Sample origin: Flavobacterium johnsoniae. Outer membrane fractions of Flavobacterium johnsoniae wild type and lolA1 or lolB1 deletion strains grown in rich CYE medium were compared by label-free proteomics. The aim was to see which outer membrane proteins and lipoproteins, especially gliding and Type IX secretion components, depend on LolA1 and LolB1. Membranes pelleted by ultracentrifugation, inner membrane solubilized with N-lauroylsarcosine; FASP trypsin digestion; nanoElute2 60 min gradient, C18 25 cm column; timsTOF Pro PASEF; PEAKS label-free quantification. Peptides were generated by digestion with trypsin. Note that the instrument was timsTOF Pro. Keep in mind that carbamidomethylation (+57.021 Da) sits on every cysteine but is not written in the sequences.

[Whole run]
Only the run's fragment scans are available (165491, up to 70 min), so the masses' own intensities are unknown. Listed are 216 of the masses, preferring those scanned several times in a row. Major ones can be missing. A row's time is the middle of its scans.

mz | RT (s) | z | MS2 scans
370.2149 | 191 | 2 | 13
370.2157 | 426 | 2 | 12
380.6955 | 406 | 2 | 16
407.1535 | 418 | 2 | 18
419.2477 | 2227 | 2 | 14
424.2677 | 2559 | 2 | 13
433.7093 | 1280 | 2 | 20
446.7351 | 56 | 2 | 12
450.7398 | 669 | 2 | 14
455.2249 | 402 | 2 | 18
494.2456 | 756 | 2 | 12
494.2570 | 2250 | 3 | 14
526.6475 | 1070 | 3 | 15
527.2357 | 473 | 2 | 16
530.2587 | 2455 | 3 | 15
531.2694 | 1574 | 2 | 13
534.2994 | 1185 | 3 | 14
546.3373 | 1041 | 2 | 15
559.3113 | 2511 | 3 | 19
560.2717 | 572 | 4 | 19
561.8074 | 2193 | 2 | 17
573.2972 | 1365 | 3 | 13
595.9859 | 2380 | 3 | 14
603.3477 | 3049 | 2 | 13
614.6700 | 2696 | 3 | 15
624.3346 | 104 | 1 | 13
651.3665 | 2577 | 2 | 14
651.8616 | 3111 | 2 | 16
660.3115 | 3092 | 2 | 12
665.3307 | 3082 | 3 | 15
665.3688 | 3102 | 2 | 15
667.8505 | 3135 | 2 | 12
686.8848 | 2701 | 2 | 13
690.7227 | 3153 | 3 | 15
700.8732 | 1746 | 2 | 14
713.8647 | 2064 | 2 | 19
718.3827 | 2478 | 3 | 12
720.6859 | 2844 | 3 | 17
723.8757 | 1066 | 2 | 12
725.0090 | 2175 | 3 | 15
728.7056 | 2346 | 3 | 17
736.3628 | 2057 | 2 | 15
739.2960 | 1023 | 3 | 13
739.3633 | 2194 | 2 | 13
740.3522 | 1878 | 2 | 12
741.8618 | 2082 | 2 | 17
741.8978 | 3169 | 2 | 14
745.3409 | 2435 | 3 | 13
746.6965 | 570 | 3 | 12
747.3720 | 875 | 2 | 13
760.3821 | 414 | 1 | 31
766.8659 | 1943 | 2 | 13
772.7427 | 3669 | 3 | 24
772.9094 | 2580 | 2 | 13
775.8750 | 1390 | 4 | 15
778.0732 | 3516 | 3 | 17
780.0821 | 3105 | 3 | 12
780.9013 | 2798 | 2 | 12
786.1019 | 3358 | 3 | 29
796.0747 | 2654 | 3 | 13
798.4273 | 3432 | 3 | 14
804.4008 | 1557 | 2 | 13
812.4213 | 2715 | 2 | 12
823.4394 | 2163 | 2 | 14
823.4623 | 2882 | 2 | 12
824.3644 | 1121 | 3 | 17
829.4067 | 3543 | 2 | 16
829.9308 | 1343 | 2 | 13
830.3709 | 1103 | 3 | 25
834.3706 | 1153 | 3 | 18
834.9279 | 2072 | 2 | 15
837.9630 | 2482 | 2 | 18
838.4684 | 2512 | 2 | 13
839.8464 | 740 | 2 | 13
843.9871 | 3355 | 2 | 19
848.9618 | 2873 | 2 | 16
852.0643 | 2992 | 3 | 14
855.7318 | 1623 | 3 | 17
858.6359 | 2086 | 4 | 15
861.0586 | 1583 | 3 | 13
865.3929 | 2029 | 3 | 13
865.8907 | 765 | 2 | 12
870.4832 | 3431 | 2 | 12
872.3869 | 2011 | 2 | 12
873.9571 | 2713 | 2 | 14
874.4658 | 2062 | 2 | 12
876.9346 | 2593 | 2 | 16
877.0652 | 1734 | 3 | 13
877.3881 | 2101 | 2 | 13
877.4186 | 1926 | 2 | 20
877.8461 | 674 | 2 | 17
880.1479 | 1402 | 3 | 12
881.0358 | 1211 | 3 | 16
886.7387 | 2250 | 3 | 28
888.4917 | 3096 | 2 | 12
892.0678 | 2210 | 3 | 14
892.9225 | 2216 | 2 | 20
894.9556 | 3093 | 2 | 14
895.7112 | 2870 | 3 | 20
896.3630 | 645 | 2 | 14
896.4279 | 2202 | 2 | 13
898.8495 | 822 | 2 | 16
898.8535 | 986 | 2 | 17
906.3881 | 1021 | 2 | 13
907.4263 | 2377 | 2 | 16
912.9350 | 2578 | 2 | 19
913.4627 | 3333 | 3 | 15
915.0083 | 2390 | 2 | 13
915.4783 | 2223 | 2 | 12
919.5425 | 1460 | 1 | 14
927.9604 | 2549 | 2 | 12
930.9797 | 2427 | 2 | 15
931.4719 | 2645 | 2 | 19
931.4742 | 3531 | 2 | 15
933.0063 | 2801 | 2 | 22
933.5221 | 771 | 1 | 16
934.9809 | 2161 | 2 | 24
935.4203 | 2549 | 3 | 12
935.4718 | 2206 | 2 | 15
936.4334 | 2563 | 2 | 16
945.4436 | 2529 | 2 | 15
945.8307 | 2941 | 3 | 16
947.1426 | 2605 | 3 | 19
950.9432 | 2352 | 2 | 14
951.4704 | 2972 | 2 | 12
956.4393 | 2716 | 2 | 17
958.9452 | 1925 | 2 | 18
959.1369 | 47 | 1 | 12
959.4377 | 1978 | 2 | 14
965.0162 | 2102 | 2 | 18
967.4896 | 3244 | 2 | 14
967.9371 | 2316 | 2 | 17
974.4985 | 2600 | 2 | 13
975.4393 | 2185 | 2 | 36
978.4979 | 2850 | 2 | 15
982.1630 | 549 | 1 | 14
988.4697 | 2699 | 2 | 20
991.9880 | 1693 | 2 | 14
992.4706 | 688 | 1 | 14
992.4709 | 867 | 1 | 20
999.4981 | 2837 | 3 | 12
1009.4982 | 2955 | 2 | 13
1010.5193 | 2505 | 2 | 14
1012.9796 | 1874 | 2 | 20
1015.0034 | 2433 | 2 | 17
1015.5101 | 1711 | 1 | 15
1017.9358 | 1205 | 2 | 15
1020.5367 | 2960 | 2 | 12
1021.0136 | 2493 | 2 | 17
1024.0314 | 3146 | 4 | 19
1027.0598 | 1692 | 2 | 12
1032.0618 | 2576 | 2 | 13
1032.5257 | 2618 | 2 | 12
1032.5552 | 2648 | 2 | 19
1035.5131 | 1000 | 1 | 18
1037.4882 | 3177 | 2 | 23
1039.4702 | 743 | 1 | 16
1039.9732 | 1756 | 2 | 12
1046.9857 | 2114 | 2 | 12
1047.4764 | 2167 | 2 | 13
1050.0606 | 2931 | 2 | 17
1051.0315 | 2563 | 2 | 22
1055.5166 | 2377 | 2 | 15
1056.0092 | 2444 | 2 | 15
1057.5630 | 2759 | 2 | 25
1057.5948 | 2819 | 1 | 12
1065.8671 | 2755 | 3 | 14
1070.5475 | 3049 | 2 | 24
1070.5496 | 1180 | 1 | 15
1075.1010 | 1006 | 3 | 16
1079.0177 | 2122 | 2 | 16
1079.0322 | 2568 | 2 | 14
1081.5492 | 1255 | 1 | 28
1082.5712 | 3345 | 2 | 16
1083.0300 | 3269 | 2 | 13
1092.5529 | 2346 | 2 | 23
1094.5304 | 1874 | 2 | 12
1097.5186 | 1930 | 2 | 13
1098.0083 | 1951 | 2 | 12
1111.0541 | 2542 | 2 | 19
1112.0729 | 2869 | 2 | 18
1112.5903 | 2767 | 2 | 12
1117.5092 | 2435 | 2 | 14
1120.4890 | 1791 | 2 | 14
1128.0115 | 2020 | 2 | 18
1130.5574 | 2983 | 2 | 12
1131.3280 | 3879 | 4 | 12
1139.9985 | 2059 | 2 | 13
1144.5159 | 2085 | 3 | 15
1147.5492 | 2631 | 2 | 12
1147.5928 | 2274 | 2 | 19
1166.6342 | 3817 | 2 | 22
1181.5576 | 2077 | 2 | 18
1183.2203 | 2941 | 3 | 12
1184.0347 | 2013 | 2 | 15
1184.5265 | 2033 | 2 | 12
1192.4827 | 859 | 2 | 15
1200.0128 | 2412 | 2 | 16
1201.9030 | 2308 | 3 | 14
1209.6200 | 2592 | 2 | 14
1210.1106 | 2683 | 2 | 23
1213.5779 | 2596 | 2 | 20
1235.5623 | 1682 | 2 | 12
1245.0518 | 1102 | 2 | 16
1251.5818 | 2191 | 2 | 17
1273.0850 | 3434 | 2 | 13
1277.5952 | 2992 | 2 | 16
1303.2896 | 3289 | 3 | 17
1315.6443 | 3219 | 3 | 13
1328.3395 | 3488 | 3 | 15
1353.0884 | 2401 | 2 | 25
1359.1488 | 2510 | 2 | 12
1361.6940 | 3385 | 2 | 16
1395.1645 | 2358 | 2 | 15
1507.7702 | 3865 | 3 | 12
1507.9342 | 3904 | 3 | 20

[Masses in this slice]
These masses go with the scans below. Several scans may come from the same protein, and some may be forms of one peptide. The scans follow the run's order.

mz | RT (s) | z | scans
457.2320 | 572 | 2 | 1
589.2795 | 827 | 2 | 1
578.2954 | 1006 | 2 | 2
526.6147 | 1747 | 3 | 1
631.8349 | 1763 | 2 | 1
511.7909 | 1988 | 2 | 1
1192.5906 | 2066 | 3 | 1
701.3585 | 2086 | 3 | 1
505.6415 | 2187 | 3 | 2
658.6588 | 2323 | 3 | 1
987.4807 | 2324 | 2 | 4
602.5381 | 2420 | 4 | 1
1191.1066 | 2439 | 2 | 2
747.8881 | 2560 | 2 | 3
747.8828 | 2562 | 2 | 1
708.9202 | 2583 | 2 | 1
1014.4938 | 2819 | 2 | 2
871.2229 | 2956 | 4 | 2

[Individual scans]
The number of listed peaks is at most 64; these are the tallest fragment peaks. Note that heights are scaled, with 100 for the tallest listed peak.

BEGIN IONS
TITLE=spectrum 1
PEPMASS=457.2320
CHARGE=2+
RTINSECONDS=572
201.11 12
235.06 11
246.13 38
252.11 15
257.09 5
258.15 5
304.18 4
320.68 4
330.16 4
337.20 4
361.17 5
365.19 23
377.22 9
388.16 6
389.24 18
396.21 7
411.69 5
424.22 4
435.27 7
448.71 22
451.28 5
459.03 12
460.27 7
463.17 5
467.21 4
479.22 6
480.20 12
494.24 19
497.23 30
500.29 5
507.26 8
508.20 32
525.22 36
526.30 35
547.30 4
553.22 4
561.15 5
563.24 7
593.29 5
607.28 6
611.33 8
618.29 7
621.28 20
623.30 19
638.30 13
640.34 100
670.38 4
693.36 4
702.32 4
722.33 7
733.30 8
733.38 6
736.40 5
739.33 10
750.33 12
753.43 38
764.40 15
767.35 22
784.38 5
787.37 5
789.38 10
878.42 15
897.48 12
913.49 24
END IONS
Fragment matches: 389.24: y3 +LEK | 526.30: y4 +H | 640.34: y5 +N | 320.68: y5++ | 753.43: y6 +I | 377.22: y6++ | 388.16: b3 +CIN | 525.22: b4 +H | 638.30: b5 +L | 767.35: b6 +E | 258.15: y2-H2O | 623.30: y5-NH3 | 736.40: y6-NH3 | 508.20: b4-NH3 | 621.28: b5-NH3 | 750.33: b6-NH3 | 246.13: a2 | 497.23: a4 | 448.71: parent-NH3++ | 252.11: int NH | 365.19: int INH | 494.24: int NHLE
Potential peptides: {"CINHLEK": 0.99}
From: Queuine tRNA-ribosyltransferase (tgt, A5FNZ0)

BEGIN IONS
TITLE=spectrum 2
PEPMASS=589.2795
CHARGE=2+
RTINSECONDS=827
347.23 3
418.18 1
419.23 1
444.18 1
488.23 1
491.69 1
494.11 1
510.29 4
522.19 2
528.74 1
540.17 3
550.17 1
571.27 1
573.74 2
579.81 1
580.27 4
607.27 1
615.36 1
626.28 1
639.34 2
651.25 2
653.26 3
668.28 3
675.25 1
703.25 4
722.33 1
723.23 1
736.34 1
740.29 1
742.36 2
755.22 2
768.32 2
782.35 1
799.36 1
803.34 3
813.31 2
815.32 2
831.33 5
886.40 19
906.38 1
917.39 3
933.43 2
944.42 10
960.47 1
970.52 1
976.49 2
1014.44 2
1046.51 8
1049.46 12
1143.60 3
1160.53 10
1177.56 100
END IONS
Fragment matches: 347.23: y3 +ISK | 510.29: y4 +Y | 639.34: y5 +E | 799.36: y6 +C | 886.40: y7 +S | 1049.46: y8 +Y | 668.28: b5 | 831.33: b6 +Y | 944.42: b7 +I | 522.19: b4-NH3 | 651.25: b5-NH3 | 813.31: b6-H2O | 803.34: a6 | 580.27: parent-H2O++ | 1177.56: parent
Potential peptides: {"KYSCEYISK": 0.99}
From: Hypothetical lipoprotein (Fjoh_0263, A5FNB9)

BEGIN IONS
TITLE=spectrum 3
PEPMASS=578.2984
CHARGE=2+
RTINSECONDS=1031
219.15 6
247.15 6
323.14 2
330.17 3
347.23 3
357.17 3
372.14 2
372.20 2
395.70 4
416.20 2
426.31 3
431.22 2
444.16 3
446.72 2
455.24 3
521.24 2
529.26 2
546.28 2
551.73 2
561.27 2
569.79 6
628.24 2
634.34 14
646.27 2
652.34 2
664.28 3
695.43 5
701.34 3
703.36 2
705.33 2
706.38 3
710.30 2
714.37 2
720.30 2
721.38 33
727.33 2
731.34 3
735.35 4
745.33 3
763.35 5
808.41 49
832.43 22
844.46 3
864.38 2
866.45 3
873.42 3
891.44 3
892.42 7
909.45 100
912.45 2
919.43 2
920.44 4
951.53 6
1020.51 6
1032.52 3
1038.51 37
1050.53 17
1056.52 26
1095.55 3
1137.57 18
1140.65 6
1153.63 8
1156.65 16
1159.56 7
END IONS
Fragment matches: 347.23: y3 +TVK | 634.34: y6 +GTE | 721.38: y7 +S | 808.41: y8 +S | 909.45: y9 +T | 455.24: y9++ | 1056.52: y10 +F | 247.15: b2 +VF | 703.36: y7-H2O | 891.44: y9-H2O | 446.72: y9-NH3++ | 1038.51: y10-H2O | 561.27: b6-H2O | 892.42: b9-H2O | 219.15: a2 | 569.79: parent-NH3++ | 431.22: int TETV
Potential peptides: {"VFTSSGTETVK": 0.99}
From: Hypothetical lipoprotein (Fjoh_0263, A5FNB9)

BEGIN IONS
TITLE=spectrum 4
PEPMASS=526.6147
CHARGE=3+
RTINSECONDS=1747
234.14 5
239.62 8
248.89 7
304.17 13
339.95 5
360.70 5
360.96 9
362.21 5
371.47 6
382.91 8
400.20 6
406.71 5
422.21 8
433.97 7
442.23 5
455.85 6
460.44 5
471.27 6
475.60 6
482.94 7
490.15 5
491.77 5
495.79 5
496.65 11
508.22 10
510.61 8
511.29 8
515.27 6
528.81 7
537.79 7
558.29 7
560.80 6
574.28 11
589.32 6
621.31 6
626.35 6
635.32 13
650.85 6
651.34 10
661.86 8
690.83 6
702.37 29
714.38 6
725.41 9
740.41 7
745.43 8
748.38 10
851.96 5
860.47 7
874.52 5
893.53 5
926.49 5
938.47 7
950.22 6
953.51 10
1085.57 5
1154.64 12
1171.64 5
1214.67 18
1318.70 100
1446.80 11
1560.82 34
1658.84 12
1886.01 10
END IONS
Fragment matches: 234.14: y2 +SK | 362.21: y3 +Q | 574.28: y5 +DP | 702.37: y6 +K | 528.81: y9++ +LLQ | 1171.64: y10 +D | 1318.70: y11 +F | 1446.80: y12 +K | 635.32: b5 | 442.23: y4-NH3 | 406.71: y7-H2O++ | 926.49: y8-NH3 | 650.85: y11-H2O++ | 651.34: y11-NH3++
Potential peptides: {"MKFDLLQKDPQSK": 0.99}
From: Queuine tRNA-ribosyltransferase (tgt, A5FNZ0)

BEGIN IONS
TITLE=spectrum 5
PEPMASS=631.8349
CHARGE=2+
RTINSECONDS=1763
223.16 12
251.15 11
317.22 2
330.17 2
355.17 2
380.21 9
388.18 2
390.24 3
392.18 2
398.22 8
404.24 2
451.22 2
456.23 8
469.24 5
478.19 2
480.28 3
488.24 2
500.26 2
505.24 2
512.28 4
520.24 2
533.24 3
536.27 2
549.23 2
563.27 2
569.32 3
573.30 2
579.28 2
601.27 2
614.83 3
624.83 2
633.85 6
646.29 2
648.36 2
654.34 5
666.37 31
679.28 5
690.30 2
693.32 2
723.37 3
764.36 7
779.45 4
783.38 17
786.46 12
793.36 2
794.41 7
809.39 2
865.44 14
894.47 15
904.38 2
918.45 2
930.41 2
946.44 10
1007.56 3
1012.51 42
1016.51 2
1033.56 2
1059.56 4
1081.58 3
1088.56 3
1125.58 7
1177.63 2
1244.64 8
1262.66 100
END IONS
Fragment matches: 317.22: y3 +LGK | 480.28: y4 +Y | 723.37: y6 +NE | 794.41: y7 +A | 865.44: y8 +A | 1012.51: y9 +F | 1125.58: y10 +L | 251.15: b2 +HL | 398.22: b3 +F | 654.34: b6 +AAN | 783.38: b7 +E | 946.44: b8 +Y | 380.21: b3-H2O | 223.16: a2 | 918.45: a8 | 1262.66: parent | 520.24: int NEYL
Potential peptides: {"HLFAANEYLGK": 0.99}
From: Queuine tRNA-ribosyltransferase (tgt, A5FNZ0)

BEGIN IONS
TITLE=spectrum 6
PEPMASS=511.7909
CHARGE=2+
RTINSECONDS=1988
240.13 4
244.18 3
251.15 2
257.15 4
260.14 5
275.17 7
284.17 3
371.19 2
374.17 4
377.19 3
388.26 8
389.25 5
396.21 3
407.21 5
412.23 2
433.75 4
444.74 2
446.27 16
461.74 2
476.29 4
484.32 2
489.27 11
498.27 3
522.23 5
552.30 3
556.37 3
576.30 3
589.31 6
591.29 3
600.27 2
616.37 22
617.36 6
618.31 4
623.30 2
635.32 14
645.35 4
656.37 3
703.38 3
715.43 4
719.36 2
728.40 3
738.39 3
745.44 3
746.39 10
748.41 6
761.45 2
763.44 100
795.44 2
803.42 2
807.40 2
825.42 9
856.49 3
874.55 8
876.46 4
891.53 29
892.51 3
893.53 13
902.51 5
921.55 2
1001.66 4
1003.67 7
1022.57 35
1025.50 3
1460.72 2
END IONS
Against scan 4, the neutral mass is about 555.26 Da lighter. The peaks in common include that scan's b5. Moved by the same mass: scan 4's y10 to 616.37 (y5 here), y11 to 763.44 (y6 here), y12 to 891.53 (y7 here).
Fragment matches: 275.17: y2 +QK | 388.26: y3 +L | 616.37: y5 +DL | 763.44: y6 +F | 891.53: y7 +K | 446.27: y7++ | 260.14: b2 +MK | 407.21: b3 +F | 522.23: b4 +D | 635.32: b5 +L | 748.41: b6 +L | 876.46: b7 +Q | 484.32: y4-NH3 | 746.39: y6-NH3 | 1022.57: parent
Potential peptides: {"MKFDLLQK": 0.99}
From: Queuine tRNA-ribosyltransferase (tgt, A5FNZ0)

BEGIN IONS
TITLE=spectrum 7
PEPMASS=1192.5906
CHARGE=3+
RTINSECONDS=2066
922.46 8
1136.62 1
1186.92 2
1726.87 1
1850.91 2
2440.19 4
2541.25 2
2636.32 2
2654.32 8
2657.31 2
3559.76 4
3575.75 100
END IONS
Fragment matches: 922.46: y8 | 1726.87: b18 | 2440.19: b25 | 2541.25: b26 +T | 2654.32: b27 +I | 2636.32: b27-H2O | 1186.92: parent-NH3+++ | 3575.75: parent
Potential peptides: {"TALSATNSNPAAKPSEVSPGTCANITIPSETTYPK": 0.60, "something unlisted": 0.40}
From: Hypothetical lipoprotein (Fjoh_0263, A5FNB9), if the peptide is right

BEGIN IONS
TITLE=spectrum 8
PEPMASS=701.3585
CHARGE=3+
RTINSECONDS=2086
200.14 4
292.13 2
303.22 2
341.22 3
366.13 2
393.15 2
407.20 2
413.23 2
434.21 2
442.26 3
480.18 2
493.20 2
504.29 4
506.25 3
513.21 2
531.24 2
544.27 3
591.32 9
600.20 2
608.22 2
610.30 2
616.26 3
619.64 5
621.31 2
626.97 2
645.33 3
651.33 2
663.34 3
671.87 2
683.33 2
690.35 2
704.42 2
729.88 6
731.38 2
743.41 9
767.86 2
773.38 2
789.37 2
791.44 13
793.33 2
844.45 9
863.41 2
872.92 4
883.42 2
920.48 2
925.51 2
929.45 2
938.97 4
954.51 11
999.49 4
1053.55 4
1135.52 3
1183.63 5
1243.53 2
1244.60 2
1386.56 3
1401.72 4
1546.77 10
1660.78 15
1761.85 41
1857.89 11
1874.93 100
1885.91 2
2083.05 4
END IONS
Fragment matches: 504.29: y4 | 591.32: y5 +S | 791.44: y7 +SL | 954.51: y8 +Y | 1401.72: y12 | 729.88: y13++ +G | 773.38: y14++ +S | 1660.78: y15 +D | 1761.85: y16 +T | 1874.93: y17 +L | 341.22: b3 +NIL | 442.26: b4 +T | 872.92: y16-NH3++ | 1857.89: y17-NH3 | 929.45: y17-NH3++ | 200.14: a2 | 292.13: int YQ
Potential peptides: {"NILTDSGGYQVYSLSSNRK": 0.99}
From: Queuine tRNA-ribosyltransferase (tgt, A5FNZ0)

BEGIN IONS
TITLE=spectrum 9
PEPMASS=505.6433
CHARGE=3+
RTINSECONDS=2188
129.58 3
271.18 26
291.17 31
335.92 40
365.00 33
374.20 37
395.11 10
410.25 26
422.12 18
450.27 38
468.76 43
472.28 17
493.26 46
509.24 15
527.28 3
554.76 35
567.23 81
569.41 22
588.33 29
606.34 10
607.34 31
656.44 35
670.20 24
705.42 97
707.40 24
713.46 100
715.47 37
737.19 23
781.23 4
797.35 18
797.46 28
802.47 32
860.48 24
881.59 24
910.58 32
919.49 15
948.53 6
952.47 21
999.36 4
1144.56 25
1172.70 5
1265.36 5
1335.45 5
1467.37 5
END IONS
Fragment matches: 291.17: y3 +GSK | 493.26: y5 +TT | 606.34: y6 +I | 705.42: y7 +V | 802.47: y8 +P | 569.41: b5 | 656.44: b6 +S | 713.46: b7 +G | 374.20: y4-H2O | 588.33: y6-H2O
Potential peptides: {"LKITLSGPVITTGSK": 0.99}
From: Hypothetical lipoprotein (Fjoh_0263, A5FNB9)

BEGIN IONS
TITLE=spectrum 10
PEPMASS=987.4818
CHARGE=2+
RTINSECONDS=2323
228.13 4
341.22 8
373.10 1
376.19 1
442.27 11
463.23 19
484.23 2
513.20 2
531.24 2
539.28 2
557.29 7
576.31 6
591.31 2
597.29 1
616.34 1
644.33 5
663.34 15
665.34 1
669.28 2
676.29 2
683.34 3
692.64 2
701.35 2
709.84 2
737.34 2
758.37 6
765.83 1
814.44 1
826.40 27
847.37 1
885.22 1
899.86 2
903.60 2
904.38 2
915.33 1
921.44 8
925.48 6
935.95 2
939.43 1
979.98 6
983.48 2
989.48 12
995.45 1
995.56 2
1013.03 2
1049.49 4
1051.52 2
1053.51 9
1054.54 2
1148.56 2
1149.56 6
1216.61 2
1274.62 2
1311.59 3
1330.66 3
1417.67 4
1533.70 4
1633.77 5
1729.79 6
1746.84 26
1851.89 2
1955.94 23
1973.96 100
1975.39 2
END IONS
Relative to scan 8, the neutral mass is about 128.10 Da lighter. The peaks in common include scan 8's b3 and b4. Shifted by that mass: that scan's y4 to 376.19 (y3 here), y5 to 463.23 (y4 here), y7 to 663.34 (y6 here), y8 to 826.40 (y7 here), y16 to 1633.77 (y15 here).
Fragment matches: 376.19: y3 +SNR | 463.23: y4 +S | 576.31: y5 +L | 663.34: y6 +S | 826.40: y7 +Y | 925.48: y8 +V | 1053.51: y9 +Q | 1216.61: y10 +Y | 1330.66: y12 +GG | 1417.67: y13 +S | 1633.77: y15 +TD | 1746.84: y16 +L | 228.13: b2 +NI | 341.22: b3 +L | 442.27: b4 +T | 557.29: b5 +D | 644.33: b6 +S | 701.35: b7 +G | 758.37: b8 +G | 921.44: b9 +Y | 1049.49: b10 +Q | 1148.56: b11 +V | 1729.79: y16-NH3 | 539.28: b5-H2O | 683.34: b7-H2O | 616.34: a6 | 1973.96: parent
Potential peptides: {"NILTDSGGYQVYSLSSNR": 0.99}
From: Queuine tRNA-ribosyltransferase (tgt, A5FNZ0)

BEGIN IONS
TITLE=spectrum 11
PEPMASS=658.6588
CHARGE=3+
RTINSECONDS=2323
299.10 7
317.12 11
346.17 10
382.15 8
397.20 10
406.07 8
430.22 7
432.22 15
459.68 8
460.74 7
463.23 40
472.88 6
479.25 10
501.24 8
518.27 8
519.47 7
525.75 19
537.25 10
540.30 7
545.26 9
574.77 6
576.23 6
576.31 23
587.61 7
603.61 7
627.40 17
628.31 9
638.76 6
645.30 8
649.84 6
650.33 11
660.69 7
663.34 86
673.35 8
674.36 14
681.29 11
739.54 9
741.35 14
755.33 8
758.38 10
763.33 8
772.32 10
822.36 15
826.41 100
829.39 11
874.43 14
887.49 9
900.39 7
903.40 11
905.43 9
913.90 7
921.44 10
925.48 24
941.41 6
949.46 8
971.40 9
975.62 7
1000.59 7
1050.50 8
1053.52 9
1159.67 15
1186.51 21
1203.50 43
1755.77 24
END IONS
The same neutral mass as scan 10, in a different charge state and at about the same time. Recurring here: that scan's b8, b9, y4, y5, y6, y7, y8 and y9.
Fragment matches: 463.23: y4 | 576.31: y5 +L | 663.34: y6 +S | 826.41: y7 +Y | 925.48: y8 +V | 1053.52: y9 +Q | 545.26: y15+++ | 758.38: b8 | 921.44: b9 +Y | 518.27: y9-H2O++ | 628.31: y11-H2O++ | 741.35: b8-NH3
Potential peptides: {"NILTDSGGYQVYSLSSNR": 0.90}
From: Queuine tRNA-ribosyltransferase (tgt, A5FNZ0)

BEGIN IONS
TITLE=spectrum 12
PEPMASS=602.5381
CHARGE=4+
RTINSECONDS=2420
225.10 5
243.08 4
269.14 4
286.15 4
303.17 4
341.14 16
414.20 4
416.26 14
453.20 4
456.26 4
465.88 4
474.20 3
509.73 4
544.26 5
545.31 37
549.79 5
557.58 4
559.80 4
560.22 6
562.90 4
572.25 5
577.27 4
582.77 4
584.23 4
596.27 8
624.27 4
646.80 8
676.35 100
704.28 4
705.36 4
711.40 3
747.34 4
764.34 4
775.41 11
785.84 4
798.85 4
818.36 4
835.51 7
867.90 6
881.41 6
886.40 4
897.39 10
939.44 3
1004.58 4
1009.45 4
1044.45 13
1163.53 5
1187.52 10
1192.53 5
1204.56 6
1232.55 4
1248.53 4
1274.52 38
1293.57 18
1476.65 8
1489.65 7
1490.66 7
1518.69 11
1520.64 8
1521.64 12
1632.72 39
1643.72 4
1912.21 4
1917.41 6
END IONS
Fragment matches: 303.17: y2 +QR | 416.26: y3 +I | 545.31: y4 +E | 676.35: y5 +M | 775.41: y6 +V | 225.10: b2 +SH | 453.20: b4 +ID | 897.39: b8 | 1044.45: b9 +F | 596.27: b10++ +F | 646.80: b11++ +T | 1518.69: b13 +PE | 1632.72: b14 +N | 286.15: y2-NH3 | 341.14: int PEN | 474.20: int ENVM
Potential peptides: {"SHIDGSYHFFTPENVMEIQR": 0.99}
From: Queuine tRNA-ribosyltransferase (tgt, A5FNZ0)

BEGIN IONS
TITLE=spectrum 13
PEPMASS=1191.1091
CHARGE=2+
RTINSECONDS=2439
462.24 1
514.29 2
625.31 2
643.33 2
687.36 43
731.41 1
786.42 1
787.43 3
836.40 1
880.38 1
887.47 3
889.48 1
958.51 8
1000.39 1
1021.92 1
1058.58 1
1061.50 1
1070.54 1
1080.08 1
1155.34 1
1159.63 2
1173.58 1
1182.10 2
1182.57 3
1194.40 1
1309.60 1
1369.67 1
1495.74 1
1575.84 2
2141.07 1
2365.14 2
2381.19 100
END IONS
Fragment matches: 462.24: y3 +WTR | 687.36: y5 +PQ | 786.42: y6 +V | 887.47: y7 +T | 958.51: y8 +A | 1575.84: y14 | 514.29: b5 | 643.33: b6 +E | 625.31: b6-H2O | 1182.10: parent-H2O++ | 1182.57: parent-NH3++ | 2381.19: parent
Potential peptides: {"IEGTIEYTNTTTVATVPQWTR": 0.85, "something unlisted": 0.15}
From: Hypothetical lipoprotein (Fjoh_0263, A5FNB9)

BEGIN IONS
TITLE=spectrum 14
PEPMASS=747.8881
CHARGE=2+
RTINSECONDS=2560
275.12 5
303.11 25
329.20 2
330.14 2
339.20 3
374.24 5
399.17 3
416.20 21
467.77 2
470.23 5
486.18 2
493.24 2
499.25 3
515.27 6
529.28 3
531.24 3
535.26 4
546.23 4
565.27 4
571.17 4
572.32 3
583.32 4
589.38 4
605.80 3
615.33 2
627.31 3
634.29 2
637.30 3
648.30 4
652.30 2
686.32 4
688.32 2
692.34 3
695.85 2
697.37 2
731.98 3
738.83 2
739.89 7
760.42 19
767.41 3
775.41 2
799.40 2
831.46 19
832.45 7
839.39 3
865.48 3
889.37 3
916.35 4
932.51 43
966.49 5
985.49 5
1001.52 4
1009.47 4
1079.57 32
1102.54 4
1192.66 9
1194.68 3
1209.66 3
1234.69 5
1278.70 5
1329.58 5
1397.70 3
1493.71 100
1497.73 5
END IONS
Fragment matches: 374.24: y3 +NIK | 760.42: y7 | 831.46: y8 +A | 932.51: y9 +T | 1079.57: y10 +F | 1192.66: y11 +L | 303.11: b3 +NGM | 416.20: b4 +L | 399.17: b4-NH3 | 275.12: a3
Potential peptides: {"NGMLFTAN(deam)GTINIK": 0.80, "something unlisted": 0.20}
From: Queuine tRNA-ribosyltransferase (tgt, A5FNZ0), if the peptide is right

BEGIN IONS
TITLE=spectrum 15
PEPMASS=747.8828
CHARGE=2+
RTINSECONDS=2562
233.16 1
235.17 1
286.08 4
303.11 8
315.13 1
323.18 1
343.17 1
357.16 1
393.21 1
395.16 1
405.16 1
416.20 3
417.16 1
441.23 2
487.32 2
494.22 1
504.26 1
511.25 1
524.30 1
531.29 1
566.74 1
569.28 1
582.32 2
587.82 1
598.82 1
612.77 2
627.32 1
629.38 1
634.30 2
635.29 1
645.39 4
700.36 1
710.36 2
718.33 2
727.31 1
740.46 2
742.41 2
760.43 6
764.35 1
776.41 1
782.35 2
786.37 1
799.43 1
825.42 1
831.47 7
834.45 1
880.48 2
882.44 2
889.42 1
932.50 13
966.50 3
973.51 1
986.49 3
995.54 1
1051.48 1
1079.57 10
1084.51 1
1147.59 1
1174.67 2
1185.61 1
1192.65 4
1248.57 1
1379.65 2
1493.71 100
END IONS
Fragment matches: 487.32: y4 | 645.39: y6 +GT | 831.47: y8 +AN(deam) | 932.50: y9 +T | 1079.57: y10 +F | 1192.65: y11 +L | 303.11: b3 +NGM | 416.20: b4 +L | 742.41: y7-H2O | 531.29: y10-H2O++ | 286.08: b3-NH3
Potential peptides: {"NGMLFTAN(deam)GTINIK": 0.95}
From: Queuine tRNA-ribosyltransferase (tgt, A5FNZ0)

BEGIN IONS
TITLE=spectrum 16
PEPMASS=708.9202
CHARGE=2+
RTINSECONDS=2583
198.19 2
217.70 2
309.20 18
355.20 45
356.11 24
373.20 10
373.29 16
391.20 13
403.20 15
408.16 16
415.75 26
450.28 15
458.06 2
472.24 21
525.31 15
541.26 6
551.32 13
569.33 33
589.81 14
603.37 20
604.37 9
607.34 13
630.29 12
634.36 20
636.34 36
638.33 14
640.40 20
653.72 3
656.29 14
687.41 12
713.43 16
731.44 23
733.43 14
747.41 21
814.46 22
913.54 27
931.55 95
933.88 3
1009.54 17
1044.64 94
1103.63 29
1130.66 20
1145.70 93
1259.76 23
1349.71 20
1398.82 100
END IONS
Fragment matches: 373.29: y3 +LIK | 603.37: y5 +ET | 731.44: y6 +Q | 415.75: y7++ +V | 931.55: y8 +T | 1044.64: y9 +L | 1145.70: y10 +T | 373.20: b4 | 814.46: b8 | 713.43: y6-H2O | 913.54: y8-H2O | 355.20: b4-H2O | 569.33: b6-H2O | 472.24: int QETL
Potential peptides: {"GTLTLTVQETLIK": 0.99}
From: Hypothetical lipoprotein (Fjoh_0263, A5FNB9)

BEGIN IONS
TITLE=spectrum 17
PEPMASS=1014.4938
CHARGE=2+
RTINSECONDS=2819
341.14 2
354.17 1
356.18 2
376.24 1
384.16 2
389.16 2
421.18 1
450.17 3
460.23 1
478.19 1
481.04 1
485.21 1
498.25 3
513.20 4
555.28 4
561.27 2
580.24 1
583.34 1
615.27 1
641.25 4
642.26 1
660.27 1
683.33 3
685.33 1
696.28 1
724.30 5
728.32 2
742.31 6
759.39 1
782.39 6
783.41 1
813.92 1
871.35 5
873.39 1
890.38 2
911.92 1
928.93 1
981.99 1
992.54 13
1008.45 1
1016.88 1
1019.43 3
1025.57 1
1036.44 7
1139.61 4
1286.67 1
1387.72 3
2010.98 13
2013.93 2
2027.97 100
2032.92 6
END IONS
Fragment matches: 498.25: y4 | 555.28: y5 +G | 683.33: y6 +Q | 782.39: y7 +V | 992.54: y9 +PI | 1139.61: y10 +F | 1286.67: y11 +F | 1387.72: y12 +T | 513.20: b4 | 641.25: b5 +Q | 742.31: b6 +T | 1036.44: b8 +FF | 813.92: y14-H2O++ | 724.30: b6-H2O | 871.35: b7-H2O | 1019.43: b8-NH3 | 1008.45: a8 | 2027.97: parent | 478.19: int GYEQ
Potential peptides: {"YGYEQTFFPIVQGSTYK": 0.99}
From: Queuine tRNA-ribosyltransferase (tgt, A5FNZ0)

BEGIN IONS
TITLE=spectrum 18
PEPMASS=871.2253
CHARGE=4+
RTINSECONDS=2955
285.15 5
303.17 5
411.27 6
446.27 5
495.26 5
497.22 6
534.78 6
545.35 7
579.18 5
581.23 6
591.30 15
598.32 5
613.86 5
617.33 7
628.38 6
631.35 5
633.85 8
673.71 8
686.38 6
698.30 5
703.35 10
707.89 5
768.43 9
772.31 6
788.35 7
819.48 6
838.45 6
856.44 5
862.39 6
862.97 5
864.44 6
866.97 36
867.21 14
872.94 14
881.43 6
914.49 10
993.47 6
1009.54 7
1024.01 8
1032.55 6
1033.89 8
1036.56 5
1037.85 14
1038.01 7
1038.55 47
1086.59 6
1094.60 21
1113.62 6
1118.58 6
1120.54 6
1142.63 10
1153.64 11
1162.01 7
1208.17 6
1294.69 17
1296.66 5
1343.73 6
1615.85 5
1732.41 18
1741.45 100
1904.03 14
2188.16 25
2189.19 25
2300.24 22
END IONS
Fragment matches: 1113.62: y9 | 613.86: y10++ +L | 1904.03: y15 | 1009.54: y16++ +N | 2188.16: y18 +LG | 1094.60: y18++ | 856.44: b7 | 591.30: b10++ +PDI | 1294.69: b11 +I | 686.38: y11-H2O++ | 1142.63: y19-NH3++
Potential peptides: {"ELKEEINPDIILGNTYHLYLRPQTEILEK": 0.90}
From: Queuine tRNA-ribosyltransferase (tgt, A5FNZ0)

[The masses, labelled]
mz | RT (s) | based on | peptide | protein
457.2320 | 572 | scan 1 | CINHLEK | tgt
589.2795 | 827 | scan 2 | KYSCEYISK | Hypothetical lipoprotein (A5FNB9)
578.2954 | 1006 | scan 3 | VFTSSGTETVK | Hypothetical lipoprotein (A5FNB9)
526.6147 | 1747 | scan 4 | MKFDLLQKDPQSK | tgt
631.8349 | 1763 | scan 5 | HLFAANEYLGK | tgt
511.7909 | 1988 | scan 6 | MKFDLLQK | tgt
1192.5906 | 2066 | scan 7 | TALSATNSNPAAKPSEVSPGTCANITIPSETTYPK (uncertain) | Hypothetical lipoprotein (A5FNB9), if the peptide is right
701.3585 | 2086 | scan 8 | NILTDSGGYQVYSLSSNRK | tgt
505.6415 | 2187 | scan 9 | LKITLSGPVITTGSK | Hypothetical lipoprotein (A5FNB9)
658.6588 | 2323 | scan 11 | NILTDSGGYQVYSLSSNR | tgt
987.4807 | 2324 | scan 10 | NILTDSGGYQVYSLSSNR | tgt
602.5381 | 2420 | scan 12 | SHIDGSYHFFTPENVMEIQR | tgt
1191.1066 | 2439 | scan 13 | IEGTIEYTNTTTVATVPQWTR | Hypothetical lipoprotein (A5FNB9)
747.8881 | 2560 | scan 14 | NGMLFTAN(deam)GTINIK (uncertain) | tgt, if the peptide is right
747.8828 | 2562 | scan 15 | NGMLFTAN(deam)GTINIK | tgt
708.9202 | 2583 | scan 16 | GTLTLTVQETLIK | Hypothetical lipoprotein (A5FNB9)
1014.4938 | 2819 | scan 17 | YGYEQTFFPIVQGSTYK | tgt
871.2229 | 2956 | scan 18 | ELKEEINPDIILGNTYHLYLRPQTEILEK | tgt

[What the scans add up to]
- Scans 1, 4, 5, 6, 8, 10, 11, 12, 15, 17 and 18: 10 peptides of Queuine tRNA-ribosyltransferase (tgt, A5FNZ0). These scans cover residues 1-13, 47-75, 88-106, 116-135, 172-178, 183-199, 281-294 and 324-334 of its 376 residues. Scan 14 may belong here too.
- Scans 2, 3, 9, 13 and 16: 5 peptides of Hypothetical lipoprotein (Fjoh_0263, A5FNB9). These scans cover residues 107-121, 136-156, 170-180 and 210-231 of its 270 residues. Scan 7 may belong here too.